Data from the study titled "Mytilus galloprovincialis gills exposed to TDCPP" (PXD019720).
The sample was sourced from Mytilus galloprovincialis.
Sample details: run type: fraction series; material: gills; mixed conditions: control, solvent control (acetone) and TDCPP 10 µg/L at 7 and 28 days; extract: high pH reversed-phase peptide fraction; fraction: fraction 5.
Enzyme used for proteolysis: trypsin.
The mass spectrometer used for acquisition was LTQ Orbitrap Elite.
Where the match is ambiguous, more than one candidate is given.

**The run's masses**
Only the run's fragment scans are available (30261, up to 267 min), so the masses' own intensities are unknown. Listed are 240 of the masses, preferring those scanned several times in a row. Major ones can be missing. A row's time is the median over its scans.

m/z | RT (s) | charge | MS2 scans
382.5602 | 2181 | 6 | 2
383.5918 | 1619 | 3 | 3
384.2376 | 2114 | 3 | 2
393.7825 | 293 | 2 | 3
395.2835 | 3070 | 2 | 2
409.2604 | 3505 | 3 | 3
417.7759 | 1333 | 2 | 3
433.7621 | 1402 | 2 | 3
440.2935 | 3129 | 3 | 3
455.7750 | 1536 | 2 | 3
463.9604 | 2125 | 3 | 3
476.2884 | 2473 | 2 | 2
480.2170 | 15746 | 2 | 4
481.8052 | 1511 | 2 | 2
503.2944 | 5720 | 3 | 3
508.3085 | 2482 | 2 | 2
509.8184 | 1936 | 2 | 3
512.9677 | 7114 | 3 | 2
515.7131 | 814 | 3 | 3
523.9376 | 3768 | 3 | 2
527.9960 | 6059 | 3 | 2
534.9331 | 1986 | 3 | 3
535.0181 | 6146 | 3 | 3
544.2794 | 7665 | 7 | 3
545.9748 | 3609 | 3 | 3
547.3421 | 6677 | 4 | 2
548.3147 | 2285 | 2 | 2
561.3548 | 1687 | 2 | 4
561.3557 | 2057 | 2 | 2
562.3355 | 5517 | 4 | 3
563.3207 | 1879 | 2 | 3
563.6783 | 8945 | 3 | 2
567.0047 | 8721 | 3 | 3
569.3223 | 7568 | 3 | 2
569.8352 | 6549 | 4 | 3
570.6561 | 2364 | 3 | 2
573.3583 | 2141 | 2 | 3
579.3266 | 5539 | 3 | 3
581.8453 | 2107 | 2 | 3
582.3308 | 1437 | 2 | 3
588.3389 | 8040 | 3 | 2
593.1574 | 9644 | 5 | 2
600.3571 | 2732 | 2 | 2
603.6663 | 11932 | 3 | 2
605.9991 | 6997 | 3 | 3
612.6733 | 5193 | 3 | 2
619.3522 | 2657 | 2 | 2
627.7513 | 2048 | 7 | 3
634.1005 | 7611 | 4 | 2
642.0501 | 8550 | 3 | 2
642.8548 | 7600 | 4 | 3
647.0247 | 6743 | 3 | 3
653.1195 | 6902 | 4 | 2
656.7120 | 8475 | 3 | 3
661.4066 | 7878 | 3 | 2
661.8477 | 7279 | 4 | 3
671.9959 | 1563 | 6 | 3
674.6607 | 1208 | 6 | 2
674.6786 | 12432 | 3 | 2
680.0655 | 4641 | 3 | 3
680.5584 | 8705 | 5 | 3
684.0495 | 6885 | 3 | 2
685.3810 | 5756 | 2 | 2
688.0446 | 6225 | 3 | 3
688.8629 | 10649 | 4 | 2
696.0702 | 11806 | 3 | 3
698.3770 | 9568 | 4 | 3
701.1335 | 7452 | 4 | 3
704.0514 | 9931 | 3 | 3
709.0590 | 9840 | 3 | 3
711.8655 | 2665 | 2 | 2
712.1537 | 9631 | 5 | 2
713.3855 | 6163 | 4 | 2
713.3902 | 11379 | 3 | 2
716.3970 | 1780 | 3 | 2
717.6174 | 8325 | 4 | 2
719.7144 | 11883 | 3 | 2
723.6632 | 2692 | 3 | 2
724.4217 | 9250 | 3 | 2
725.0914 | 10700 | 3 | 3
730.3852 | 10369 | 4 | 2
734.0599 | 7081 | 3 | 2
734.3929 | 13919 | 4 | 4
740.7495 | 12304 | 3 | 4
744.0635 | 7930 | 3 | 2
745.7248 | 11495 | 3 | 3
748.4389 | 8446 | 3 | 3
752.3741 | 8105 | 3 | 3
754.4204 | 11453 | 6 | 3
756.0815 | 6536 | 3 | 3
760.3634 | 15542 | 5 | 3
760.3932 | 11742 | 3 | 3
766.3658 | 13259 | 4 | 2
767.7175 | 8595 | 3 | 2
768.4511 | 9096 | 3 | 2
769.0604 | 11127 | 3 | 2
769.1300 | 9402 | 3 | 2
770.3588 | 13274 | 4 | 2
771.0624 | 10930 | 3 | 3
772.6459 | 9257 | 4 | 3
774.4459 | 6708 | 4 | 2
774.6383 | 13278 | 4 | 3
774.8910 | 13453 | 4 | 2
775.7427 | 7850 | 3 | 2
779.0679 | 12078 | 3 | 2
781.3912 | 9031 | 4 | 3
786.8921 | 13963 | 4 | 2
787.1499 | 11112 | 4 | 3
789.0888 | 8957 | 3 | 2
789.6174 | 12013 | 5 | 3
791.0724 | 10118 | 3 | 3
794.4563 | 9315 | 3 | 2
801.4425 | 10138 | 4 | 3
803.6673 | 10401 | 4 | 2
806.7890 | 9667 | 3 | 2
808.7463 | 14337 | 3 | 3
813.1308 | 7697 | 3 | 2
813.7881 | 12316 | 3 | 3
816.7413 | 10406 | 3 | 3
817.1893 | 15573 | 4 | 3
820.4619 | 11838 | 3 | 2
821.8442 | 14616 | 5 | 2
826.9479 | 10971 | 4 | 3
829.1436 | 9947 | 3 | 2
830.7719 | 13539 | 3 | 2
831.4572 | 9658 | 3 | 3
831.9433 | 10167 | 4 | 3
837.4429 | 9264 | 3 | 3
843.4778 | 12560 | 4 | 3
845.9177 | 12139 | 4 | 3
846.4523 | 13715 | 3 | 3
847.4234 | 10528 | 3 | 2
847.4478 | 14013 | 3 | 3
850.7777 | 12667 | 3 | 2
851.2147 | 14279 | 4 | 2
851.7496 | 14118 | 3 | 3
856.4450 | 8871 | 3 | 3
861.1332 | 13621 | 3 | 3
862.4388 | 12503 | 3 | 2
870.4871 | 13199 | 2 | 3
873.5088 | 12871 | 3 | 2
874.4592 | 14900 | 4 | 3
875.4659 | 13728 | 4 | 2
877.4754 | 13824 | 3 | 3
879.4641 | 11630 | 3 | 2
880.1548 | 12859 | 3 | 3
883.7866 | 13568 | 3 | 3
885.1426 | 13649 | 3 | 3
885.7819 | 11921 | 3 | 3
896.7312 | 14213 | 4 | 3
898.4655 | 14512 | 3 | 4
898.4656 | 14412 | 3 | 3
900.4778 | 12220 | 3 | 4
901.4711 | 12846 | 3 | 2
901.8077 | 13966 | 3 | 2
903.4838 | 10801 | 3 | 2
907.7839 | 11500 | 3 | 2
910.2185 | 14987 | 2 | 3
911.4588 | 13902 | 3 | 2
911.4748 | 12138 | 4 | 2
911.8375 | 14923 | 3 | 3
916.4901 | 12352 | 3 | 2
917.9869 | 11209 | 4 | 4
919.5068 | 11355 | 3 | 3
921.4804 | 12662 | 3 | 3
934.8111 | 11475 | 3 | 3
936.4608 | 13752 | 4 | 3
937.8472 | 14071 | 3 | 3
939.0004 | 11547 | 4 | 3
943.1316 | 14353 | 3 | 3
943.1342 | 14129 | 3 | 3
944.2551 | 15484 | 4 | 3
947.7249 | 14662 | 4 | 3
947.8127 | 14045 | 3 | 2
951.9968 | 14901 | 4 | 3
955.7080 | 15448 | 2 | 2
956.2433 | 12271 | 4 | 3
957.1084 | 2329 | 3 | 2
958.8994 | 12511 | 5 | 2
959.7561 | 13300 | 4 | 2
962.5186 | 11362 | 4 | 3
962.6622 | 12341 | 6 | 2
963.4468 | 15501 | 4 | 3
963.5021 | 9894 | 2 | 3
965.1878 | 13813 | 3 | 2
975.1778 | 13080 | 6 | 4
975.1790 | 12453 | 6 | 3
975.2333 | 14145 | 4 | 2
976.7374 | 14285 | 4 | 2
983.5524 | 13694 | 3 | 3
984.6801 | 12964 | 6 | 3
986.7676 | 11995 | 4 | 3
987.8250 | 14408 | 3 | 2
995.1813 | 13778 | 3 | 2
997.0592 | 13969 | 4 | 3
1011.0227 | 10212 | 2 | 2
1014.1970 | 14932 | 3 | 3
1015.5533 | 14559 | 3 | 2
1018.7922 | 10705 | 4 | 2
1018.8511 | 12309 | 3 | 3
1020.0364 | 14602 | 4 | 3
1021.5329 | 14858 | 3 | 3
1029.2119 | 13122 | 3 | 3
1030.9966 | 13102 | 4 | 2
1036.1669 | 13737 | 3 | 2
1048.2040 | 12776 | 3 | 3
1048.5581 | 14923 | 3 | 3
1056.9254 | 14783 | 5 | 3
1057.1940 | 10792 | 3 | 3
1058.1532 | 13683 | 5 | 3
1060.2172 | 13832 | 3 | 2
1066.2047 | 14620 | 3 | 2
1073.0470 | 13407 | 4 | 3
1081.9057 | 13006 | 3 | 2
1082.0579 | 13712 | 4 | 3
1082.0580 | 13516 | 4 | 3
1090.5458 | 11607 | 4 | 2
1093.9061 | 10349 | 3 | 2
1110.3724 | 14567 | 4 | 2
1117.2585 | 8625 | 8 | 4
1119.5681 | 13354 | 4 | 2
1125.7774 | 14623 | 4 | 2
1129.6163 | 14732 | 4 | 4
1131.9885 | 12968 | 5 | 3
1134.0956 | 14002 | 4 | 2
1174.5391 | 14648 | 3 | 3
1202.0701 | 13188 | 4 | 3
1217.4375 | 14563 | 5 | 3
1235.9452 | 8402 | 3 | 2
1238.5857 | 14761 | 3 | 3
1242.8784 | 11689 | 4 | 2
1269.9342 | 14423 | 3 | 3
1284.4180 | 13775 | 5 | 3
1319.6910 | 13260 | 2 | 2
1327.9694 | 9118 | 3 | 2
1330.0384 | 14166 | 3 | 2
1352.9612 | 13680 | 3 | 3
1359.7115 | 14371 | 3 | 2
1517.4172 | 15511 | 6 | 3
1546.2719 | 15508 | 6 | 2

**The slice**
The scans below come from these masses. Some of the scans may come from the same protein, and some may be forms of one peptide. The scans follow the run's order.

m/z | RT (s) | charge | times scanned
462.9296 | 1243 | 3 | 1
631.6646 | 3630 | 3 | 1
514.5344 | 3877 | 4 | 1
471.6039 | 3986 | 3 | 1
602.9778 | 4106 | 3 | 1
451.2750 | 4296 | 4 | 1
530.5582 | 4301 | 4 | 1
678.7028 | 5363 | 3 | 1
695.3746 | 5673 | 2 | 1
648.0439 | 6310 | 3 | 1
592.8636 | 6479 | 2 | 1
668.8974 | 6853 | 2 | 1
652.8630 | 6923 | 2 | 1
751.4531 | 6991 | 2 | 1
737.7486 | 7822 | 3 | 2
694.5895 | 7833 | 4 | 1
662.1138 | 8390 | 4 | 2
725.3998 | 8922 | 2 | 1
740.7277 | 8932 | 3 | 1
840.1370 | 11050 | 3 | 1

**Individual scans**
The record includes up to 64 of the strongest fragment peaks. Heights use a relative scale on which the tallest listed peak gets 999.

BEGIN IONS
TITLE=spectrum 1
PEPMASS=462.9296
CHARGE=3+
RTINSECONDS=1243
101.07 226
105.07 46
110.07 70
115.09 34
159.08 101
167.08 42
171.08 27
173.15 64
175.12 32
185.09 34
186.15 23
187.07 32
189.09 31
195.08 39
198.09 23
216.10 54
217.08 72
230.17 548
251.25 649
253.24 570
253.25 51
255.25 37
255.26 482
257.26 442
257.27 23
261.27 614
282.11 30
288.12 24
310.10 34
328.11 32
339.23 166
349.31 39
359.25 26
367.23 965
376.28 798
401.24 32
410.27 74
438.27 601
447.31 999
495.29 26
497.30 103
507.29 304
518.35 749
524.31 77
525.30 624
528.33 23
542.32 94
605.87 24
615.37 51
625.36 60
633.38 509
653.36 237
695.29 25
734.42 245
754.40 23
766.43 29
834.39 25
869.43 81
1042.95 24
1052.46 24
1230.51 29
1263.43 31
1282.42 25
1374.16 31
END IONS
Possible peptides:
- [TMT6plex]-HASQTDAAK[TMT6plex] (prob. 99%)
Fragment annotation: 447.31: y2 | 367.23: b1 | 376.28: y1 | 518.35: y3 | 525.30: b3 | 438.27: b2 | 230.17: tag ion | 633.38: y4 | 507.29: b3-H2O | 734.42: y5 | 653.36: b4 | 101.07: Q immonium | 339.23: a1 | 497.30: a3 | 159.08: int(AS) | 869.43: b6 | 410.27: a2 | 217.08: int(TD) | 110.07: H immonium | 625.36: a4 | 216.10: int(SQ) | 615.37: y4-H2O | 187.07: int(DA) | 189.09: int(TD-CO) | 359.25: y1-NH3 | 288.12: int(TDA) | 754.40: b5 | 198.09: int(SQ-H2O)

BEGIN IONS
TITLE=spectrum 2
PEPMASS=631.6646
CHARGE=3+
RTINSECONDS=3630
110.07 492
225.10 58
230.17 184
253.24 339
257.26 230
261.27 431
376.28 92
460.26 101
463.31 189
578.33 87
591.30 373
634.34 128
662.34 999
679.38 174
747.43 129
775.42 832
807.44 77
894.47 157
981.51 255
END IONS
Possible peptides:
- [TMT6plex]-ETMALHSSQTDSK[TMT6plex] (prob. 99%)
Fragment annotation: 662.34: b4 | 775.42: b5 | 110.07: H immonium | 591.30: b3 | 981.51: y7 | 463.31: y2 | 230.17: tag ion | 679.38: y4 | 894.47: y6 | 747.43: a5 | 634.34: a4 | 460.26: b2 | 376.28: y1 | 578.33: y3 | 807.44: y5 | 225.10: int(HS)

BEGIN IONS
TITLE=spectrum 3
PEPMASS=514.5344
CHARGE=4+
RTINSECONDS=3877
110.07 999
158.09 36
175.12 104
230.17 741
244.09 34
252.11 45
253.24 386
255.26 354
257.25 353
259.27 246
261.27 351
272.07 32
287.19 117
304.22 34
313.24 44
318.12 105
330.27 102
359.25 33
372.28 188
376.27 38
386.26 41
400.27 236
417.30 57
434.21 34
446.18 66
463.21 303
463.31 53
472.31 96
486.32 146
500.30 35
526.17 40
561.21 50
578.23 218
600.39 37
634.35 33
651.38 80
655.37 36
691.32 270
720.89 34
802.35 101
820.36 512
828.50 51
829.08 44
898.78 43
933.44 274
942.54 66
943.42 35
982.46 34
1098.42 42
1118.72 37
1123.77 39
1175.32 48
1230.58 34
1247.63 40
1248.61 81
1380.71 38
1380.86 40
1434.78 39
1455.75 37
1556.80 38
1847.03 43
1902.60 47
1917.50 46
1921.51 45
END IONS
Possible peptides:
- [TMT6plex]-GINHNK[TMT6plex]IEIDQC[Carbamidomethyl]R (prob. 99%)
Fragment annotation: 110.07: H immonium | 230.17: tag ion | 820.36: y6 | 463.21: y3 | 933.44: y7 | 691.32: y5 | 400.27: b2 | 578.23: y4 | 372.28: a2 | 486.32: a3 | 287.19: b1 | 318.12: y2-NH3 | 175.12: y1 | 802.35: y6-H2O | 472.31: int(NK[TMT6plex]) | 651.38: b4 | 446.18: y3-NH3 | 561.21: y4-NH3 | 252.11: int(NH) | 600.39: int(K[TMT6plex]IE) | 158.09: y1-NH3 | 244.09: int(DQ) | 634.35: b4-NH3

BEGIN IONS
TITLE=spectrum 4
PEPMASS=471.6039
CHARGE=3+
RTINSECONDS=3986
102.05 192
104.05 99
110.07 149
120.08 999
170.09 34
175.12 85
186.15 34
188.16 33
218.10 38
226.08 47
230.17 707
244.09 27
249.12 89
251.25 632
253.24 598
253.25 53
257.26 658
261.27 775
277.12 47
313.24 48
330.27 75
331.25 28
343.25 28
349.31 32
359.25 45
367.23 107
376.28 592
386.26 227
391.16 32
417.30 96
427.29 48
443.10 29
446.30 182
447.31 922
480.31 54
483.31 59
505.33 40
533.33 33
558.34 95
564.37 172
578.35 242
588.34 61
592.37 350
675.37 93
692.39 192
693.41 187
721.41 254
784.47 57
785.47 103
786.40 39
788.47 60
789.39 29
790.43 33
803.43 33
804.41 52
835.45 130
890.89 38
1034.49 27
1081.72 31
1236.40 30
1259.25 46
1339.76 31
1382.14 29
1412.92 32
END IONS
Possible peptides:
- SK[TMT6plex]FENMAK[TMT6plex] (prob. 99%)
Fragment annotation: 120.08: F immonium | 447.31: y2 | 230.17: tag ion | 376.28: y1 | 592.37: b3 | 721.41: b4 | 578.35: y3 | 692.39: y4 | 102.05: E immonium | 693.41: a4 | 564.37: a3 | 835.45: b5 | 104.05: M immonium | 417.30: a2 | 675.37: y4-NH3 | 249.12: int(FE-CO) | 804.41: y5-NH3 | 427.29: b2-H2O | 277.12: int(FE) | 226.08: int(EN-H2O) | 359.25: y1-NH3 | 505.33: int(K[TMT6plex]F) | 803.43: y5-H2O | 391.16: int(FEN) | 244.09: int(EN)

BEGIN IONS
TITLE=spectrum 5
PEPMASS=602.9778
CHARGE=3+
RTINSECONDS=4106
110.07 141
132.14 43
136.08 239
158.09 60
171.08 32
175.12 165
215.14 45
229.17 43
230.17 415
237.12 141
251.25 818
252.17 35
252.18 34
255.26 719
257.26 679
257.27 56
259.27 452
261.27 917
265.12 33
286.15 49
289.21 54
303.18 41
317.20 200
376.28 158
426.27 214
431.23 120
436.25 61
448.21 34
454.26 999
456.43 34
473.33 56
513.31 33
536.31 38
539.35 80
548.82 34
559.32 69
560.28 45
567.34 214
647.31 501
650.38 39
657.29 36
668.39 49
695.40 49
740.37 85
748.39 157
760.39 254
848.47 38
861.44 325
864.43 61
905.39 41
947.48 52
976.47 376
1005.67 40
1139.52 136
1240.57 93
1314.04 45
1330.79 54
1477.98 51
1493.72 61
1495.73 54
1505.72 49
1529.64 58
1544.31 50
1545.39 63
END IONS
Possible peptides:
- [TMT6plex]-SHITYDTLSEQQR (prob. 99%)
Fragment annotation: 454.26: b2 | 647.31: y5 | 230.17: tag ion | 976.47: y8 | 861.44: y7 | 760.39: y6 | 136.08: Y immonium | 426.27: a2 | 567.34: b3 | 317.20: b1 | 175.12: y1 | 110.07: H immonium | 237.12: int(TY-CO) | 1139.52: y9 | 431.23: y3 | 1240.57: y10 | 539.35: a3 | 436.25: b2-H2O | 158.09: y1-NH3 | 289.21: a1 | 668.39: b4 | 286.15: y2-NH3 | 215.14: int(IT) | 560.28: y4 | 303.18: y2 | 650.38: b4-H2O | 265.12: int(TY)

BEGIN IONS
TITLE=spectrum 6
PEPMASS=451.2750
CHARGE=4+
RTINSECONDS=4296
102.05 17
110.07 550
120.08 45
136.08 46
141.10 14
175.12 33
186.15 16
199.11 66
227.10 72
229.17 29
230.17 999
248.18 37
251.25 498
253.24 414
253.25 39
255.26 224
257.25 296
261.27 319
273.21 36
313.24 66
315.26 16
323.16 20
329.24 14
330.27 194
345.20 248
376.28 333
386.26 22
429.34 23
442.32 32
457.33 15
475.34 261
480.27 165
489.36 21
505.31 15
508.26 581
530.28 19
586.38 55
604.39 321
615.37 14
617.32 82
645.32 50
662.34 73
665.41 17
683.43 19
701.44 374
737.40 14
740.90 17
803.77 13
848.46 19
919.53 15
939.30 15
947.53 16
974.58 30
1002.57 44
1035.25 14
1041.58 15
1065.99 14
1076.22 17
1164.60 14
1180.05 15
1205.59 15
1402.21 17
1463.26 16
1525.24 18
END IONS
Possible peptides:
- [TMT6plex]-DYHK[TMT6plex]VPEVK[TMT6plex] (prob. 99%)
Fragment annotation: 230.17: tag ion | 508.26: b2 | 110.07: H immonium | 701.44: y4 | 376.28: y1 | 604.39: y3 | 475.34: y2 | 345.20: b1 | 480.27: a2 | 617.32: a3 | 227.10: int(PE) | 199.11: int(PE-CO) | 586.38: y3-H2O | 645.32: b3 | 136.08: Y immonium | 1002.57: b4 | 974.58: a4 | 323.16: b3^2 | 683.43: y4-H2O | 102.05: E immonium | 457.33: y2-H2O

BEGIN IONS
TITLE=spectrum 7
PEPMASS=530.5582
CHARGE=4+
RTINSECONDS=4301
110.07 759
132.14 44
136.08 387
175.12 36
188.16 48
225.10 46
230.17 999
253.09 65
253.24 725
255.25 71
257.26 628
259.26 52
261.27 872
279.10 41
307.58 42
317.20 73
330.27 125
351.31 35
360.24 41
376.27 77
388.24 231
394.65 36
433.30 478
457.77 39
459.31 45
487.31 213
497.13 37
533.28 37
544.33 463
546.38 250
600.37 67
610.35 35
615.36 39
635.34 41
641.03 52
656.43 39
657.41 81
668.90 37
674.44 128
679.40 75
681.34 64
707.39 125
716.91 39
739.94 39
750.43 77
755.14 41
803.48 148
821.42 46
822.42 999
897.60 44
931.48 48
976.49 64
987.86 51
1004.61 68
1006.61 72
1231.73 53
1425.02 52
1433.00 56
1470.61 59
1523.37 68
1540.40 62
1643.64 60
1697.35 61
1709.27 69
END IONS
Possible peptides:
- [TMT6plex]-SAVGYDHK[TMT6plex]EQLGK[TMT6plex] (prob. 99%)
Fragment annotation: 230.17: tag ion | 822.42: b6 | 110.07: H immonium | 433.30: y2 | 544.33: b4 | 136.08: Y immonium | 546.38: y3 | 388.24: b2 | 487.31: b3 | 803.48: y5 | 674.44: y4 | 707.39: b5 | 657.41: y4-NH3 | 376.27: y1 | 679.40: a5 | 317.20: b1 | 253.09: int(DH) | 225.10: int(DH-CO) | 459.31: a3 | 279.10: int(YD) | 360.24: a2 | 656.43: y4-H2O | 615.36: int(K[TMT6plex]EQ) | 610.35: int(DHK[TMT6plex])

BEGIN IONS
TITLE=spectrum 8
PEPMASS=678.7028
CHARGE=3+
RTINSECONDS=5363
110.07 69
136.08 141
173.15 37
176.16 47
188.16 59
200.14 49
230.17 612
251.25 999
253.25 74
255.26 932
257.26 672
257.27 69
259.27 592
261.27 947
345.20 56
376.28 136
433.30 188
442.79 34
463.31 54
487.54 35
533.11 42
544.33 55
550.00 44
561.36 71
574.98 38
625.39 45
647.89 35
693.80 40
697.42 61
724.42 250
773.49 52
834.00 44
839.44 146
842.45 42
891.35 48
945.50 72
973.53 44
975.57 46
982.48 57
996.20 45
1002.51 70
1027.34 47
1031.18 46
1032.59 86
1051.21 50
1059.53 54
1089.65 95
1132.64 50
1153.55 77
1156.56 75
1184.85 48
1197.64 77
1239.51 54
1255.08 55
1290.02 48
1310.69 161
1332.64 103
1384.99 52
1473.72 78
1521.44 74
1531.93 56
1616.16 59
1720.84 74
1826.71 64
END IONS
Possible peptides:
- [TMT6plex]-DK[TMT6plex]AAMGYDYQGK[TMT6plex] (prob. 99%)
Fragment annotation: 230.17: tag ion | 724.42: y4 | 433.30: y2 | 1310.69: b8 | 839.44: y5 | 136.08: Y immonium | 376.28: y1 | 1332.64: y10 | 1032.59: b6 | 1473.72: b9 | 561.36: y3 | 1002.51: y6 | 345.20: b1 | 544.33: y3-NH3 | 1059.53: y7 | 773.49: b3 | 975.57: b5

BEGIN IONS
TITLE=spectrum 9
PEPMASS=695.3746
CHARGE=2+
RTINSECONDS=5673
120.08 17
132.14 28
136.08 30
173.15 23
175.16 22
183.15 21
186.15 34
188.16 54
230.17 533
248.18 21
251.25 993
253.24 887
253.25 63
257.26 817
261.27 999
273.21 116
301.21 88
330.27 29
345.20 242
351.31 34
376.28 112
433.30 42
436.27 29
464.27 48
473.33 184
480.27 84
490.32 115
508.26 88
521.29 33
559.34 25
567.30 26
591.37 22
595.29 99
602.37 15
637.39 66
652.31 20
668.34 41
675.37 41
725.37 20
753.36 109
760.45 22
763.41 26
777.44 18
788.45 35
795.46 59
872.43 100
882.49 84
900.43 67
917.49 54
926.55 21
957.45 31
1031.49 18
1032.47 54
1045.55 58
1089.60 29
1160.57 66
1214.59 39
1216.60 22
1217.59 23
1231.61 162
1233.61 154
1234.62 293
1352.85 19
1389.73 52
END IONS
Possible peptides:
- [TMT6plex]-DYSTGFGGK[TMT6plex] (prob. 99%)
Fragment annotation: 230.17: tag ion | 345.20: b1 | 490.32: y3 | 376.28: y1 | 753.36: b5 | 872.43: a6 | 595.29: b3 | 508.26: b2 | 882.49: y7 | 480.27: a2 | 900.43: b6 | 637.39: y4 | 795.46: y6 | 1045.55: y8 | 433.30: y2 | 957.45: b7 | 136.08: Y immonium | 567.30: a3 | 725.37: a5 | 777.44: y6-H2O | 120.08: F immonium

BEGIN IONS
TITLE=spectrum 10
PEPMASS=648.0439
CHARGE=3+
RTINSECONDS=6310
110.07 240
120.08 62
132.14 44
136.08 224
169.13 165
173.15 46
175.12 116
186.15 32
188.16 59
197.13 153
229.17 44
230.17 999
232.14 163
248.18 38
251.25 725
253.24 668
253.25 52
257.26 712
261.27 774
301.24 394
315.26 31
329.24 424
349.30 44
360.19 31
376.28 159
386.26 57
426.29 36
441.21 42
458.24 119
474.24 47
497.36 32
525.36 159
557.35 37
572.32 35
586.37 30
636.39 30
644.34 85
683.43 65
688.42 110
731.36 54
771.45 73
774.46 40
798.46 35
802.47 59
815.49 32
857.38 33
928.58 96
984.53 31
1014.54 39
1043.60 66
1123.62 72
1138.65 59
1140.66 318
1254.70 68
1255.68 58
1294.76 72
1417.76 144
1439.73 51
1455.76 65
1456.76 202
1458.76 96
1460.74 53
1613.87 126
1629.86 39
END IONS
Possible peptides:
- [TMT6plex]-VPVYNPDIK[TMT6plex]PEGR (prob. 99%)
Fragment annotation: 230.17: tag ion | 329.24: b1 | 301.24: a1 | 1140.66: y8 | 136.08: Y immonium | 232.14: y2 | 525.36: b3 | 1417.76: y10 | 1613.87: y12 | 458.24: y4 | 175.12: y1 | 688.42: b4 | 928.58: y6 | 1123.62: y8-NH3 | 1254.70: y9 | 1043.60: y7 | 683.43: int(PDIK[TMT6plex]) | 802.47: b5 | 474.24: int(PVYN) | 441.21: y4-NH3 | 1014.54: b7 | 426.29: b2 | 798.46: y5-NH3 | 815.49: y5 | 497.36: a3 | 360.19: int(PVY) | 586.37: int(DIK[TMT6plex])

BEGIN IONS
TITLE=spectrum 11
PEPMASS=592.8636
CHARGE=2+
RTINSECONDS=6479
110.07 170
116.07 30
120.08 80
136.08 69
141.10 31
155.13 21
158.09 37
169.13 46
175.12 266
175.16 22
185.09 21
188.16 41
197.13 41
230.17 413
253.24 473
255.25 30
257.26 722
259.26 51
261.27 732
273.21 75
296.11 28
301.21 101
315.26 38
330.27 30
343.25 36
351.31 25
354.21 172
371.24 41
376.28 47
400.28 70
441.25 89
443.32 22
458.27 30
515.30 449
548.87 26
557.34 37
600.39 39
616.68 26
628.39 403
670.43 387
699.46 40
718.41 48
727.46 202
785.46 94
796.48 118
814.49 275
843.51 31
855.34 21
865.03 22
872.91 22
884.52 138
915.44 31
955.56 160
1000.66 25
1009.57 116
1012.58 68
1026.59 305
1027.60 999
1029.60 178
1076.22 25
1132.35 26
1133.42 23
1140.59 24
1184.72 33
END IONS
Possible peptides:
- [TMT6plex]-AVDLVSPVR (prob. 99%)
Fragment annotation: 515.30: b3 | 230.17: tag ion | 628.39: b4 | 670.43: y6 | 814.49: b6 | 175.12: y1 | 727.46: b5 | 354.21: y3-NH3 | 884.52: y8 | 796.48: b6-H2O | 301.21: b1 | 785.46: y7 | 441.25: y4-NH3 | 273.21: a1 | 400.28: b2 | 371.24: y3 | 699.46: a5 | 600.39: a4 | 158.09: y1-NH3 | 557.34: y5 | 1184.72: parent | 458.27: y4

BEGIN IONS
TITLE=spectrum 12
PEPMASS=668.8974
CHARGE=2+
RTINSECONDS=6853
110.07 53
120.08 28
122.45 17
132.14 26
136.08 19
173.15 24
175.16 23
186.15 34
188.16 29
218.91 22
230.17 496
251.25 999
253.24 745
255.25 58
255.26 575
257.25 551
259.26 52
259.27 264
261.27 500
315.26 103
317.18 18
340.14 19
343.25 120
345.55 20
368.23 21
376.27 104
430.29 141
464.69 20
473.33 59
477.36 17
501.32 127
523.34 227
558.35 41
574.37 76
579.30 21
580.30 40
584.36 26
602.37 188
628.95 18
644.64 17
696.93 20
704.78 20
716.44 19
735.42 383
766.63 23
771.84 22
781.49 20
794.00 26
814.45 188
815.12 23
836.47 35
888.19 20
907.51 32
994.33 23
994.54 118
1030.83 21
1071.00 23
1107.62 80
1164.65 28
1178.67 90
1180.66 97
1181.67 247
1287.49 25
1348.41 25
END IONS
Possible peptides:
- [TMT6plex]-LSATPDFK[TMT6plex] (prob. 99%)
Fragment annotation: 230.17: tag ion | 735.42: y4 | 523.34: y2 | 602.37: b4 | 814.45: b6 | 430.29: b2 | 501.32: b3 | 343.25: b1 | 994.54: y7 | 376.27: y1 | 315.26: a1 | 574.37: a4 | 473.33: a3 | 836.47: y5 | 907.51: y6 | 120.08: F immonium | 584.36: b4-H2O

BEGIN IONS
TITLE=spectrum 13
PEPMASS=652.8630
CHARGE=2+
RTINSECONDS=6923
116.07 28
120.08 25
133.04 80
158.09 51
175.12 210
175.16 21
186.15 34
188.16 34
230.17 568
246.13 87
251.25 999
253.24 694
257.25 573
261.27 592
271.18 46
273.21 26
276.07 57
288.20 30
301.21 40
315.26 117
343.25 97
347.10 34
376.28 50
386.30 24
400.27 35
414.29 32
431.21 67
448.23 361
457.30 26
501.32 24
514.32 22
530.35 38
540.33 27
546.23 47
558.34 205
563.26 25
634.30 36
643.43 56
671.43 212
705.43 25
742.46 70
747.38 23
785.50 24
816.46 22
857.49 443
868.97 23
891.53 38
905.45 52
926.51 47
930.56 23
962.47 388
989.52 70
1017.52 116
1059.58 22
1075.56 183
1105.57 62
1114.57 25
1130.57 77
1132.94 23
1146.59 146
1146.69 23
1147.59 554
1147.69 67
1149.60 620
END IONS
Possible peptides:
- [TMT6plex]-LGGTLADC[Carbamidomethyl]IR (prob. 99%)
Fragment annotation: 230.17: tag ion | 857.49: b7 | 962.47: y9 | 448.23: y3 | 671.43: b5 | 175.12: y1 | 558.34: b4 | 315.26: a1 | 1017.52: b8 | 343.25: b1 | 133.04: C(cam) immonium | 989.52: a8 | 742.46: b6 | 431.21: y3-NH3 | 643.43: a5 | 905.45: y8 | 158.09: y1-NH3 | 546.23: y4-NH3 | 271.18: y2-NH3 | 530.35: a4 | 634.30: y5 | 400.27: b2 | 347.10: int(ADC[Carbamidomethyl]) | 288.20: y2 | 540.33: b4-H2O | 457.30: b3 | 563.26: y4 | 747.38: y6

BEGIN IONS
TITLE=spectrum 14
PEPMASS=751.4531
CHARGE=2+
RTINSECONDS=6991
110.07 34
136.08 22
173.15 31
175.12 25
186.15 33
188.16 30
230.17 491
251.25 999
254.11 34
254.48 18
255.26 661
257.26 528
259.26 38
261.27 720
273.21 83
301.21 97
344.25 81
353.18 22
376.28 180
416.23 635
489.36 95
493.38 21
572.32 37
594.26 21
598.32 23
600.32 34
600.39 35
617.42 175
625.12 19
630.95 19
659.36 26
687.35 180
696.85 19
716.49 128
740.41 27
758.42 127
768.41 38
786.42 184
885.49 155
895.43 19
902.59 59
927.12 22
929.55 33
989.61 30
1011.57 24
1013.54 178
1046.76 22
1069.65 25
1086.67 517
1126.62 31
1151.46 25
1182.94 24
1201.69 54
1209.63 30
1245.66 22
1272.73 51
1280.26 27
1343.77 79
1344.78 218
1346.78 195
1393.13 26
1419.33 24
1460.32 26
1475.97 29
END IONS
Possible peptides:
- [TMT6plex]-ADPSSVVQLK[TMT6plex] (prob. 99%)
Fragment annotation: 416.23: b2 | 1086.67: y8 | 230.17: tag ion | 786.42: b6 | 687.35: b5 | 376.28: y1 | 1013.54: b8 | 617.42: y3 | 885.49: b7 | 716.49: y4 | 758.42: a6 | 301.21: b1 | 489.36: y2 | 273.21: a1 | 902.59: y6 | 1201.69: y9 | 768.41: b6-H2O | 572.32: a4 | 600.39: y3-NH3 | 600.32: b4 | 1126.62: b9 | 989.61: y7 | 659.36: a5 | 1069.65: y8-NH3 | 598.32: int(PSSVVQ)

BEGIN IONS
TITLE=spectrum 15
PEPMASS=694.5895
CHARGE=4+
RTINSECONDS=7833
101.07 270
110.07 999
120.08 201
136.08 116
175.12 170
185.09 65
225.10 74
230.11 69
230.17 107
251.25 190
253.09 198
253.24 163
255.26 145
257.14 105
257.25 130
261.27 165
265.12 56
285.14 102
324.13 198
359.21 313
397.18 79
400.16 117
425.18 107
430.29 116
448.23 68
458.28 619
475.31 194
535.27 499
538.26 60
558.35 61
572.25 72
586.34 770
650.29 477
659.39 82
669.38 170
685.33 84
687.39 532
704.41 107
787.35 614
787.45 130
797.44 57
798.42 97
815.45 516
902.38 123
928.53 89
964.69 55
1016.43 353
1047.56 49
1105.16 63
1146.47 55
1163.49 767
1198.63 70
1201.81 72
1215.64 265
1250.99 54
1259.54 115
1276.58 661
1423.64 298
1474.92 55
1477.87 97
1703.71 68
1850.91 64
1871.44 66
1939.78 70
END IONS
Possible peptides:
- [TMT6plex]-EVQTQLTADHFLFNDHDSC[Carbamidomethyl]LR (prob. 99%)
Fragment annotation: 110.07: H immonium | 586.34: b3 | 1163.49: y9 | 1276.58: y10 | 458.28: b2 | 787.35: y6 | 687.39: b4 | 815.45: b5 | 535.27: y4 | 650.29: y5 | 1016.43: y8 | 359.21: b1 | 1423.64: y11 | 101.07: Q immonium | 1215.64: b9 | 120.08: F immonium | 253.09: int(DH) | 324.13: int(ADH) | 175.12: y1 | 669.38: b4-H2O | 787.45: a5 | 902.38: y7 | 400.16: int(DHF) | 430.29: a2 | 1259.54: y10-NH3 | 230.17: tag ion | 425.18: int(TADH) | 257.14: int(HF-CO) | 285.14: int(HF) | 798.42: b5-NH3 | 928.53: b6 | 659.39: a4 | 225.10: int(DH-CO) | 230.11: int(QT) | 448.23: y3 | 558.35: a3 | 797.44: b5-H2O | 1146.47: y9-NH3

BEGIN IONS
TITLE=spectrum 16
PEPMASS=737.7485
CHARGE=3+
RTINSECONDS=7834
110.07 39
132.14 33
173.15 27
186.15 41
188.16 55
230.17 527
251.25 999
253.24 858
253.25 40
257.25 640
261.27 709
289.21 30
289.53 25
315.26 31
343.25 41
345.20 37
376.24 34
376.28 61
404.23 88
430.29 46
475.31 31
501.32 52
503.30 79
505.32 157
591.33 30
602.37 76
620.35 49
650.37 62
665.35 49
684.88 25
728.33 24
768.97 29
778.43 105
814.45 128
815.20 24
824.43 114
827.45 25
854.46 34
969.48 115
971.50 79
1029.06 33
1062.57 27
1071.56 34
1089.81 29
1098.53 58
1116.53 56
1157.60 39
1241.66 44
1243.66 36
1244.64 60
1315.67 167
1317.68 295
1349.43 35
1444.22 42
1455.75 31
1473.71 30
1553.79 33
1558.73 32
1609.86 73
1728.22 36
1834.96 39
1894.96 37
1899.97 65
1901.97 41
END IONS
Against scan 12, this peptide measures about 874.44 Da heavier. The peaks in common include scan 12's b1, b2, b3, b4, b6 and y1. Shifted by that mass: scan 12's y4 to 1609.86 (y9 here).
Possible peptides:
- [TMT6plex]-LSATPDFK[TMT6plex]DIC[Carbamidomethyl]EK[TMT6plex] (prob. 90%)
Fragment annotation: 230.17: tag ion | 505.32: y2 | 814.45: b6 | 778.43: y4 | 602.37: b4 | 1609.86: y9 | 376.28: y1 | 501.32: b3 | 665.35: y3 | 430.29: b2 | 343.25: b1 | 315.26: a1

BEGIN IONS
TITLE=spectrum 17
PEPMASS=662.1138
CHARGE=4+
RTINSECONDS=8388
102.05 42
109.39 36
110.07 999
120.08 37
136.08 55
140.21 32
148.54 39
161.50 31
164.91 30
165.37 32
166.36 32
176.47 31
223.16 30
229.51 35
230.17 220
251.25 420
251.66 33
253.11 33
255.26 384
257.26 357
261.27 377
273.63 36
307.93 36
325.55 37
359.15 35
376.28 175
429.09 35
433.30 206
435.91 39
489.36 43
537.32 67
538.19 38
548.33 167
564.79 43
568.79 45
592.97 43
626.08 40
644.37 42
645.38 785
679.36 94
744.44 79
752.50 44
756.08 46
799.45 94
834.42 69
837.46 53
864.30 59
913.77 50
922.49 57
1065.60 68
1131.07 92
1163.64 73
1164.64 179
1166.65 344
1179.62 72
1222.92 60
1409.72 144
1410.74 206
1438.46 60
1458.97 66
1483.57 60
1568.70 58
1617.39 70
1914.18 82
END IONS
Possible peptides:
- [TMT6plex]-VRPTAYFDTEHLELVPDGK[TMT6plex] (prob. 90%)
Fragment annotation: 110.07: H immonium | 645.38: y4 | 230.17: tag ion | 433.30: y2 | 376.28: y1 | 548.33: y3 | 1409.72: b10 | 744.44: y5 | 136.08: Y immonium | 102.05: E immonium | 120.08: F immonium

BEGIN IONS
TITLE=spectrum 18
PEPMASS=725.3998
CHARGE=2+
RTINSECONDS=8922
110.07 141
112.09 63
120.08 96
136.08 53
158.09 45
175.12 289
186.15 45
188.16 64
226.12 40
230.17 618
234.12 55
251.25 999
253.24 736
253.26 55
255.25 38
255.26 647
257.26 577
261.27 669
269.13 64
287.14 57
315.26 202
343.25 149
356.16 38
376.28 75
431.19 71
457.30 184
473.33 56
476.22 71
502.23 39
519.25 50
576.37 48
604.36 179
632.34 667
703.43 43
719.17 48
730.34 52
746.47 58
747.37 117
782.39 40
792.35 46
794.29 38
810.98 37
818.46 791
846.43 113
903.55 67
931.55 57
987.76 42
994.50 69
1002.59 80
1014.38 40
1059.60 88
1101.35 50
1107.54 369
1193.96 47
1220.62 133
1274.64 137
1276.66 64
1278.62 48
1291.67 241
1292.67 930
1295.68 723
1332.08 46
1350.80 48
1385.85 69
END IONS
Possible peptides:
- [TMT6plex]-LNFVDLAGSER (prob. 99%)
Fragment annotation: 818.46: b5 | 632.34: y6 | 230.17: tag ion | 1107.54: y10 | 175.12: y1 | 315.26: a1 | 457.30: b2 | 604.36: b3 | 343.25: b1 | 747.37: y7 | 846.43: y8 | 120.08: F immonium | 1059.60: b8 | 1002.59: b7 | 431.19: y4-NH3 | 476.22: int(NFVD) | 903.55: a6 | 112.09: R-NH3 immonium | 287.14: y2-NH3 | 931.55: b6 | 730.34: y7-NH3 | 519.25: y5 | 576.37: a3 | 158.09: y1-NH3 | 703.43: b4 | 502.23: y5-NH3

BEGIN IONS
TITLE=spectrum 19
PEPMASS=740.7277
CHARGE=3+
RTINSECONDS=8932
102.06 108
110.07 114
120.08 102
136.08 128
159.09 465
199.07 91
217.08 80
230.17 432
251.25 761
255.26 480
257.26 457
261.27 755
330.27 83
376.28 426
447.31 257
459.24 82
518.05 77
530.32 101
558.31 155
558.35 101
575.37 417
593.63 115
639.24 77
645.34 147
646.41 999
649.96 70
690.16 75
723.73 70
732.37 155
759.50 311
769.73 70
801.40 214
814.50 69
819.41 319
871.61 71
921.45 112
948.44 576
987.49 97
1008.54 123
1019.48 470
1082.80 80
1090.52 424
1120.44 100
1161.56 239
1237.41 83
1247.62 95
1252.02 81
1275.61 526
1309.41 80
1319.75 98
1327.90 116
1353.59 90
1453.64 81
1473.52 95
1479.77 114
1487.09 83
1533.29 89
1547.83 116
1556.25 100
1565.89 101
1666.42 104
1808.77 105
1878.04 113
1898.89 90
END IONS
Possible peptides:
- [TMT6plex]-DNVSSSEAAANWLAQAK[TMT6plex] (prob. 99%)
Fragment annotation: 646.41: y4 | 948.44: b7 | 1275.61: b11 | 1019.48: b8 | 159.09: W immonium | 230.17: tag ion | 376.28: y1 | 1090.52: b9 | 575.37: y3 | 819.41: b6 | 759.50: y5 | 447.31: y2 | 1161.56: b10 | 801.40: b6-H2O | 558.31: b3 | 732.37: b5 | 645.34: b4 | 102.06: E immonium | 558.35: y3-NH3 | 530.32: y7^2 | 199.07: int(SE-H2O) | 459.24: b2 | 217.08: int(SE)

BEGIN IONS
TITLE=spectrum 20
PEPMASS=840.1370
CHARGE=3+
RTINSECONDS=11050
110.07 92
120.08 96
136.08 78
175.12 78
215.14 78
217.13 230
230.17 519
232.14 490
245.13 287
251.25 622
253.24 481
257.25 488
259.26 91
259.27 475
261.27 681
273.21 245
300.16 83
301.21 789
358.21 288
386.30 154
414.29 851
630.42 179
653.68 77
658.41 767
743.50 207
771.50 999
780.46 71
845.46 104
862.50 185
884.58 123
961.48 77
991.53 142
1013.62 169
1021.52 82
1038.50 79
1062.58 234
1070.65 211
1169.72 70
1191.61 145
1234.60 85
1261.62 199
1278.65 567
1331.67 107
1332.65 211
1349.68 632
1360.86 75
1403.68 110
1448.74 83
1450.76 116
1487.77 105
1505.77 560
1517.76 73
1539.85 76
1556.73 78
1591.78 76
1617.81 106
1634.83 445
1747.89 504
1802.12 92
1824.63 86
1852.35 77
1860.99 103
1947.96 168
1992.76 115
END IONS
Possible peptides:
- [TMT6plex]-ALPFLIEGVASEAEGTK[TMT6plex]DGR (prob. 99%)
Fragment annotation: 771.50: b5 | 414.29: b2 | 301.21: b1 | 658.41: b4 | 1349.68: y11 | 1278.65: y10 | 1505.77: y13 | 230.17: tag ion | 1747.89: y15 | 232.14: y2 | 1634.83: y14 | 358.21: int(LPF) | 245.13: int(PF) | 273.21: a1 | 1062.58: y8 | 217.13: int(PF-CO) | 1332.65: y11-NH3 | 1070.65: b8 | 743.50: a5 | 1261.62: y10-NH3 | 862.50: y6 | 630.42: a4 | 1013.62: b7 | 386.30: a2 | 1191.61: y9 | 991.53: y7 | 884.58: b6 | 1331.67: y11-H2O | 1617.81: y14-NH3 | 1487.77: y13-H2O | 845.46: y6-NH3 | 1860.99: y16 | 120.08: F immonium | 300.16: int(IEG) | 1448.74: y12 | 175.12: y1 | 1169.72: b9

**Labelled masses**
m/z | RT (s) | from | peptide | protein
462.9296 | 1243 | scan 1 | [TMT6plex]-HASQTDAAK[TMT6plex] | Cortactin (A0A8B6BP95)
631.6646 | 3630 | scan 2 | [TMT6plex]-ETMALHSSQTDSK[TMT6plex] | Cortactin (A0A8B6BP95)
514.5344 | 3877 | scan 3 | [TMT6plex]-GINHNK[TMT6plex]IEIDQC[Carbamidomethyl]R | Kinesin-like protein (A0A8B6EJE5)
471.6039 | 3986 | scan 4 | SK[TMT6plex]FENMAK[TMT6plex] | Cortactin (A0A8B6BP95)
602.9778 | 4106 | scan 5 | [TMT6plex]-SHITYDTLSEQQR | Kinesin-like protein (A0A8B6EJE5)
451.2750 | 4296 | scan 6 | [TMT6plex]-DYHK[TMT6plex]VPEVK[TMT6plex] | Creatine kinase (A0A8B6CKS3)
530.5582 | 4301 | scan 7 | [TMT6plex]-SAVGYDHK[TMT6plex]EQLGK[TMT6plex] | Cortactin (A0A8B6BP95)
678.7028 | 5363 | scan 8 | [TMT6plex]-DK[TMT6plex]AAMGYDYQGK[TMT6plex] | Cortactin (A0A8B6BP95)
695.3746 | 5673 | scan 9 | [TMT6plex]-DYSTGFGGK[TMT6plex] | Cortactin (A0A8B6BP95)
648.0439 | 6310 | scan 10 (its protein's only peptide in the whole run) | [TMT6plex]-VPVYNPDIK[TMT6plex]PEGR | REST corepressor 3 (A0A8B6G651) (rests on one peptide)
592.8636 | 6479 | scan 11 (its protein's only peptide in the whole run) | [TMT6plex]-AVDLVSPVR | Tetratricopeptide repeat protein 38 (A0A8B6HK16) (rests on one peptide)
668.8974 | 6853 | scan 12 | [TMT6plex]-LSATPDFK[TMT6plex] | Creatine kinase (A0A8B6CKS3)
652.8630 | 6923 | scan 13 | [TMT6plex]-LGGTLADC[Carbamidomethyl]IR | Creatine kinase (A0A8B6CKS3)
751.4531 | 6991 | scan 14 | [TMT6plex]-ADPSSVVQLK[TMT6plex] | Kinesin-like protein (A0A8B6EJE5)
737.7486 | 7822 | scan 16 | [TMT6plex]-LSATPDFK[TMT6plex]DIC[Carbamidomethyl]EK[TMT6plex] | Creatine kinase (A0A8B6CKS3)
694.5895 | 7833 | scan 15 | [TMT6plex]-EVQTQLTADHFLFNDHDSC[Carbamidomethyl]LR | Creatine kinase (A0A8B6CKS3)
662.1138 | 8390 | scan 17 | [TMT6plex]-VRPTAYFDTEHLELVPDGK[TMT6plex] | Kinesin-like protein (A0A8B6EJE5)
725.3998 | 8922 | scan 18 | [TMT6plex]-LNFVDLAGSER | Kinesin-like protein (A0A8B6EJE5)
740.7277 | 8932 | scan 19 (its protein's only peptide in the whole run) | [TMT6plex]-DNVSSSEAAANWLAQAK[TMT6plex] | Cilia- and flagella-associated protein 36 (A0A8B6C0Q6) (rests on one peptide)
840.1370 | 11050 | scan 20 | [TMT6plex]-ALPFLIEGVASEAEGTK[TMT6plex]DGR | Aspartate beta-hydroxylase (A0A8B6BDF7)

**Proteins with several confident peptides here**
- Scans 1, 2, 4, 7, 8 and 9: 6 peptides of Cortactin (MGAL_10B060792, A0A8B6BP95). These scans cover residues 209-217, 231-242, 251-259, 270-282, 463-475 and 523-530 of its 723 residues.
- Scans 3, 5, 14, 17 and 18: 5 peptides of Kinesin-like protein (MGAL_10B032452, A0A8B6EJE5). These scans cover residues 31-49, 273-283, 412-424, 523-532 and 650-662 of its 849 residues.
- Scans 6, 12, 13, 15 and 16: 5 peptides of Creatine kinase (MGAL_10B074657, A0A8B6CKS3). These scans cover residues 39-48, 81-89, 169-189 and 516-528 of its 593 residues.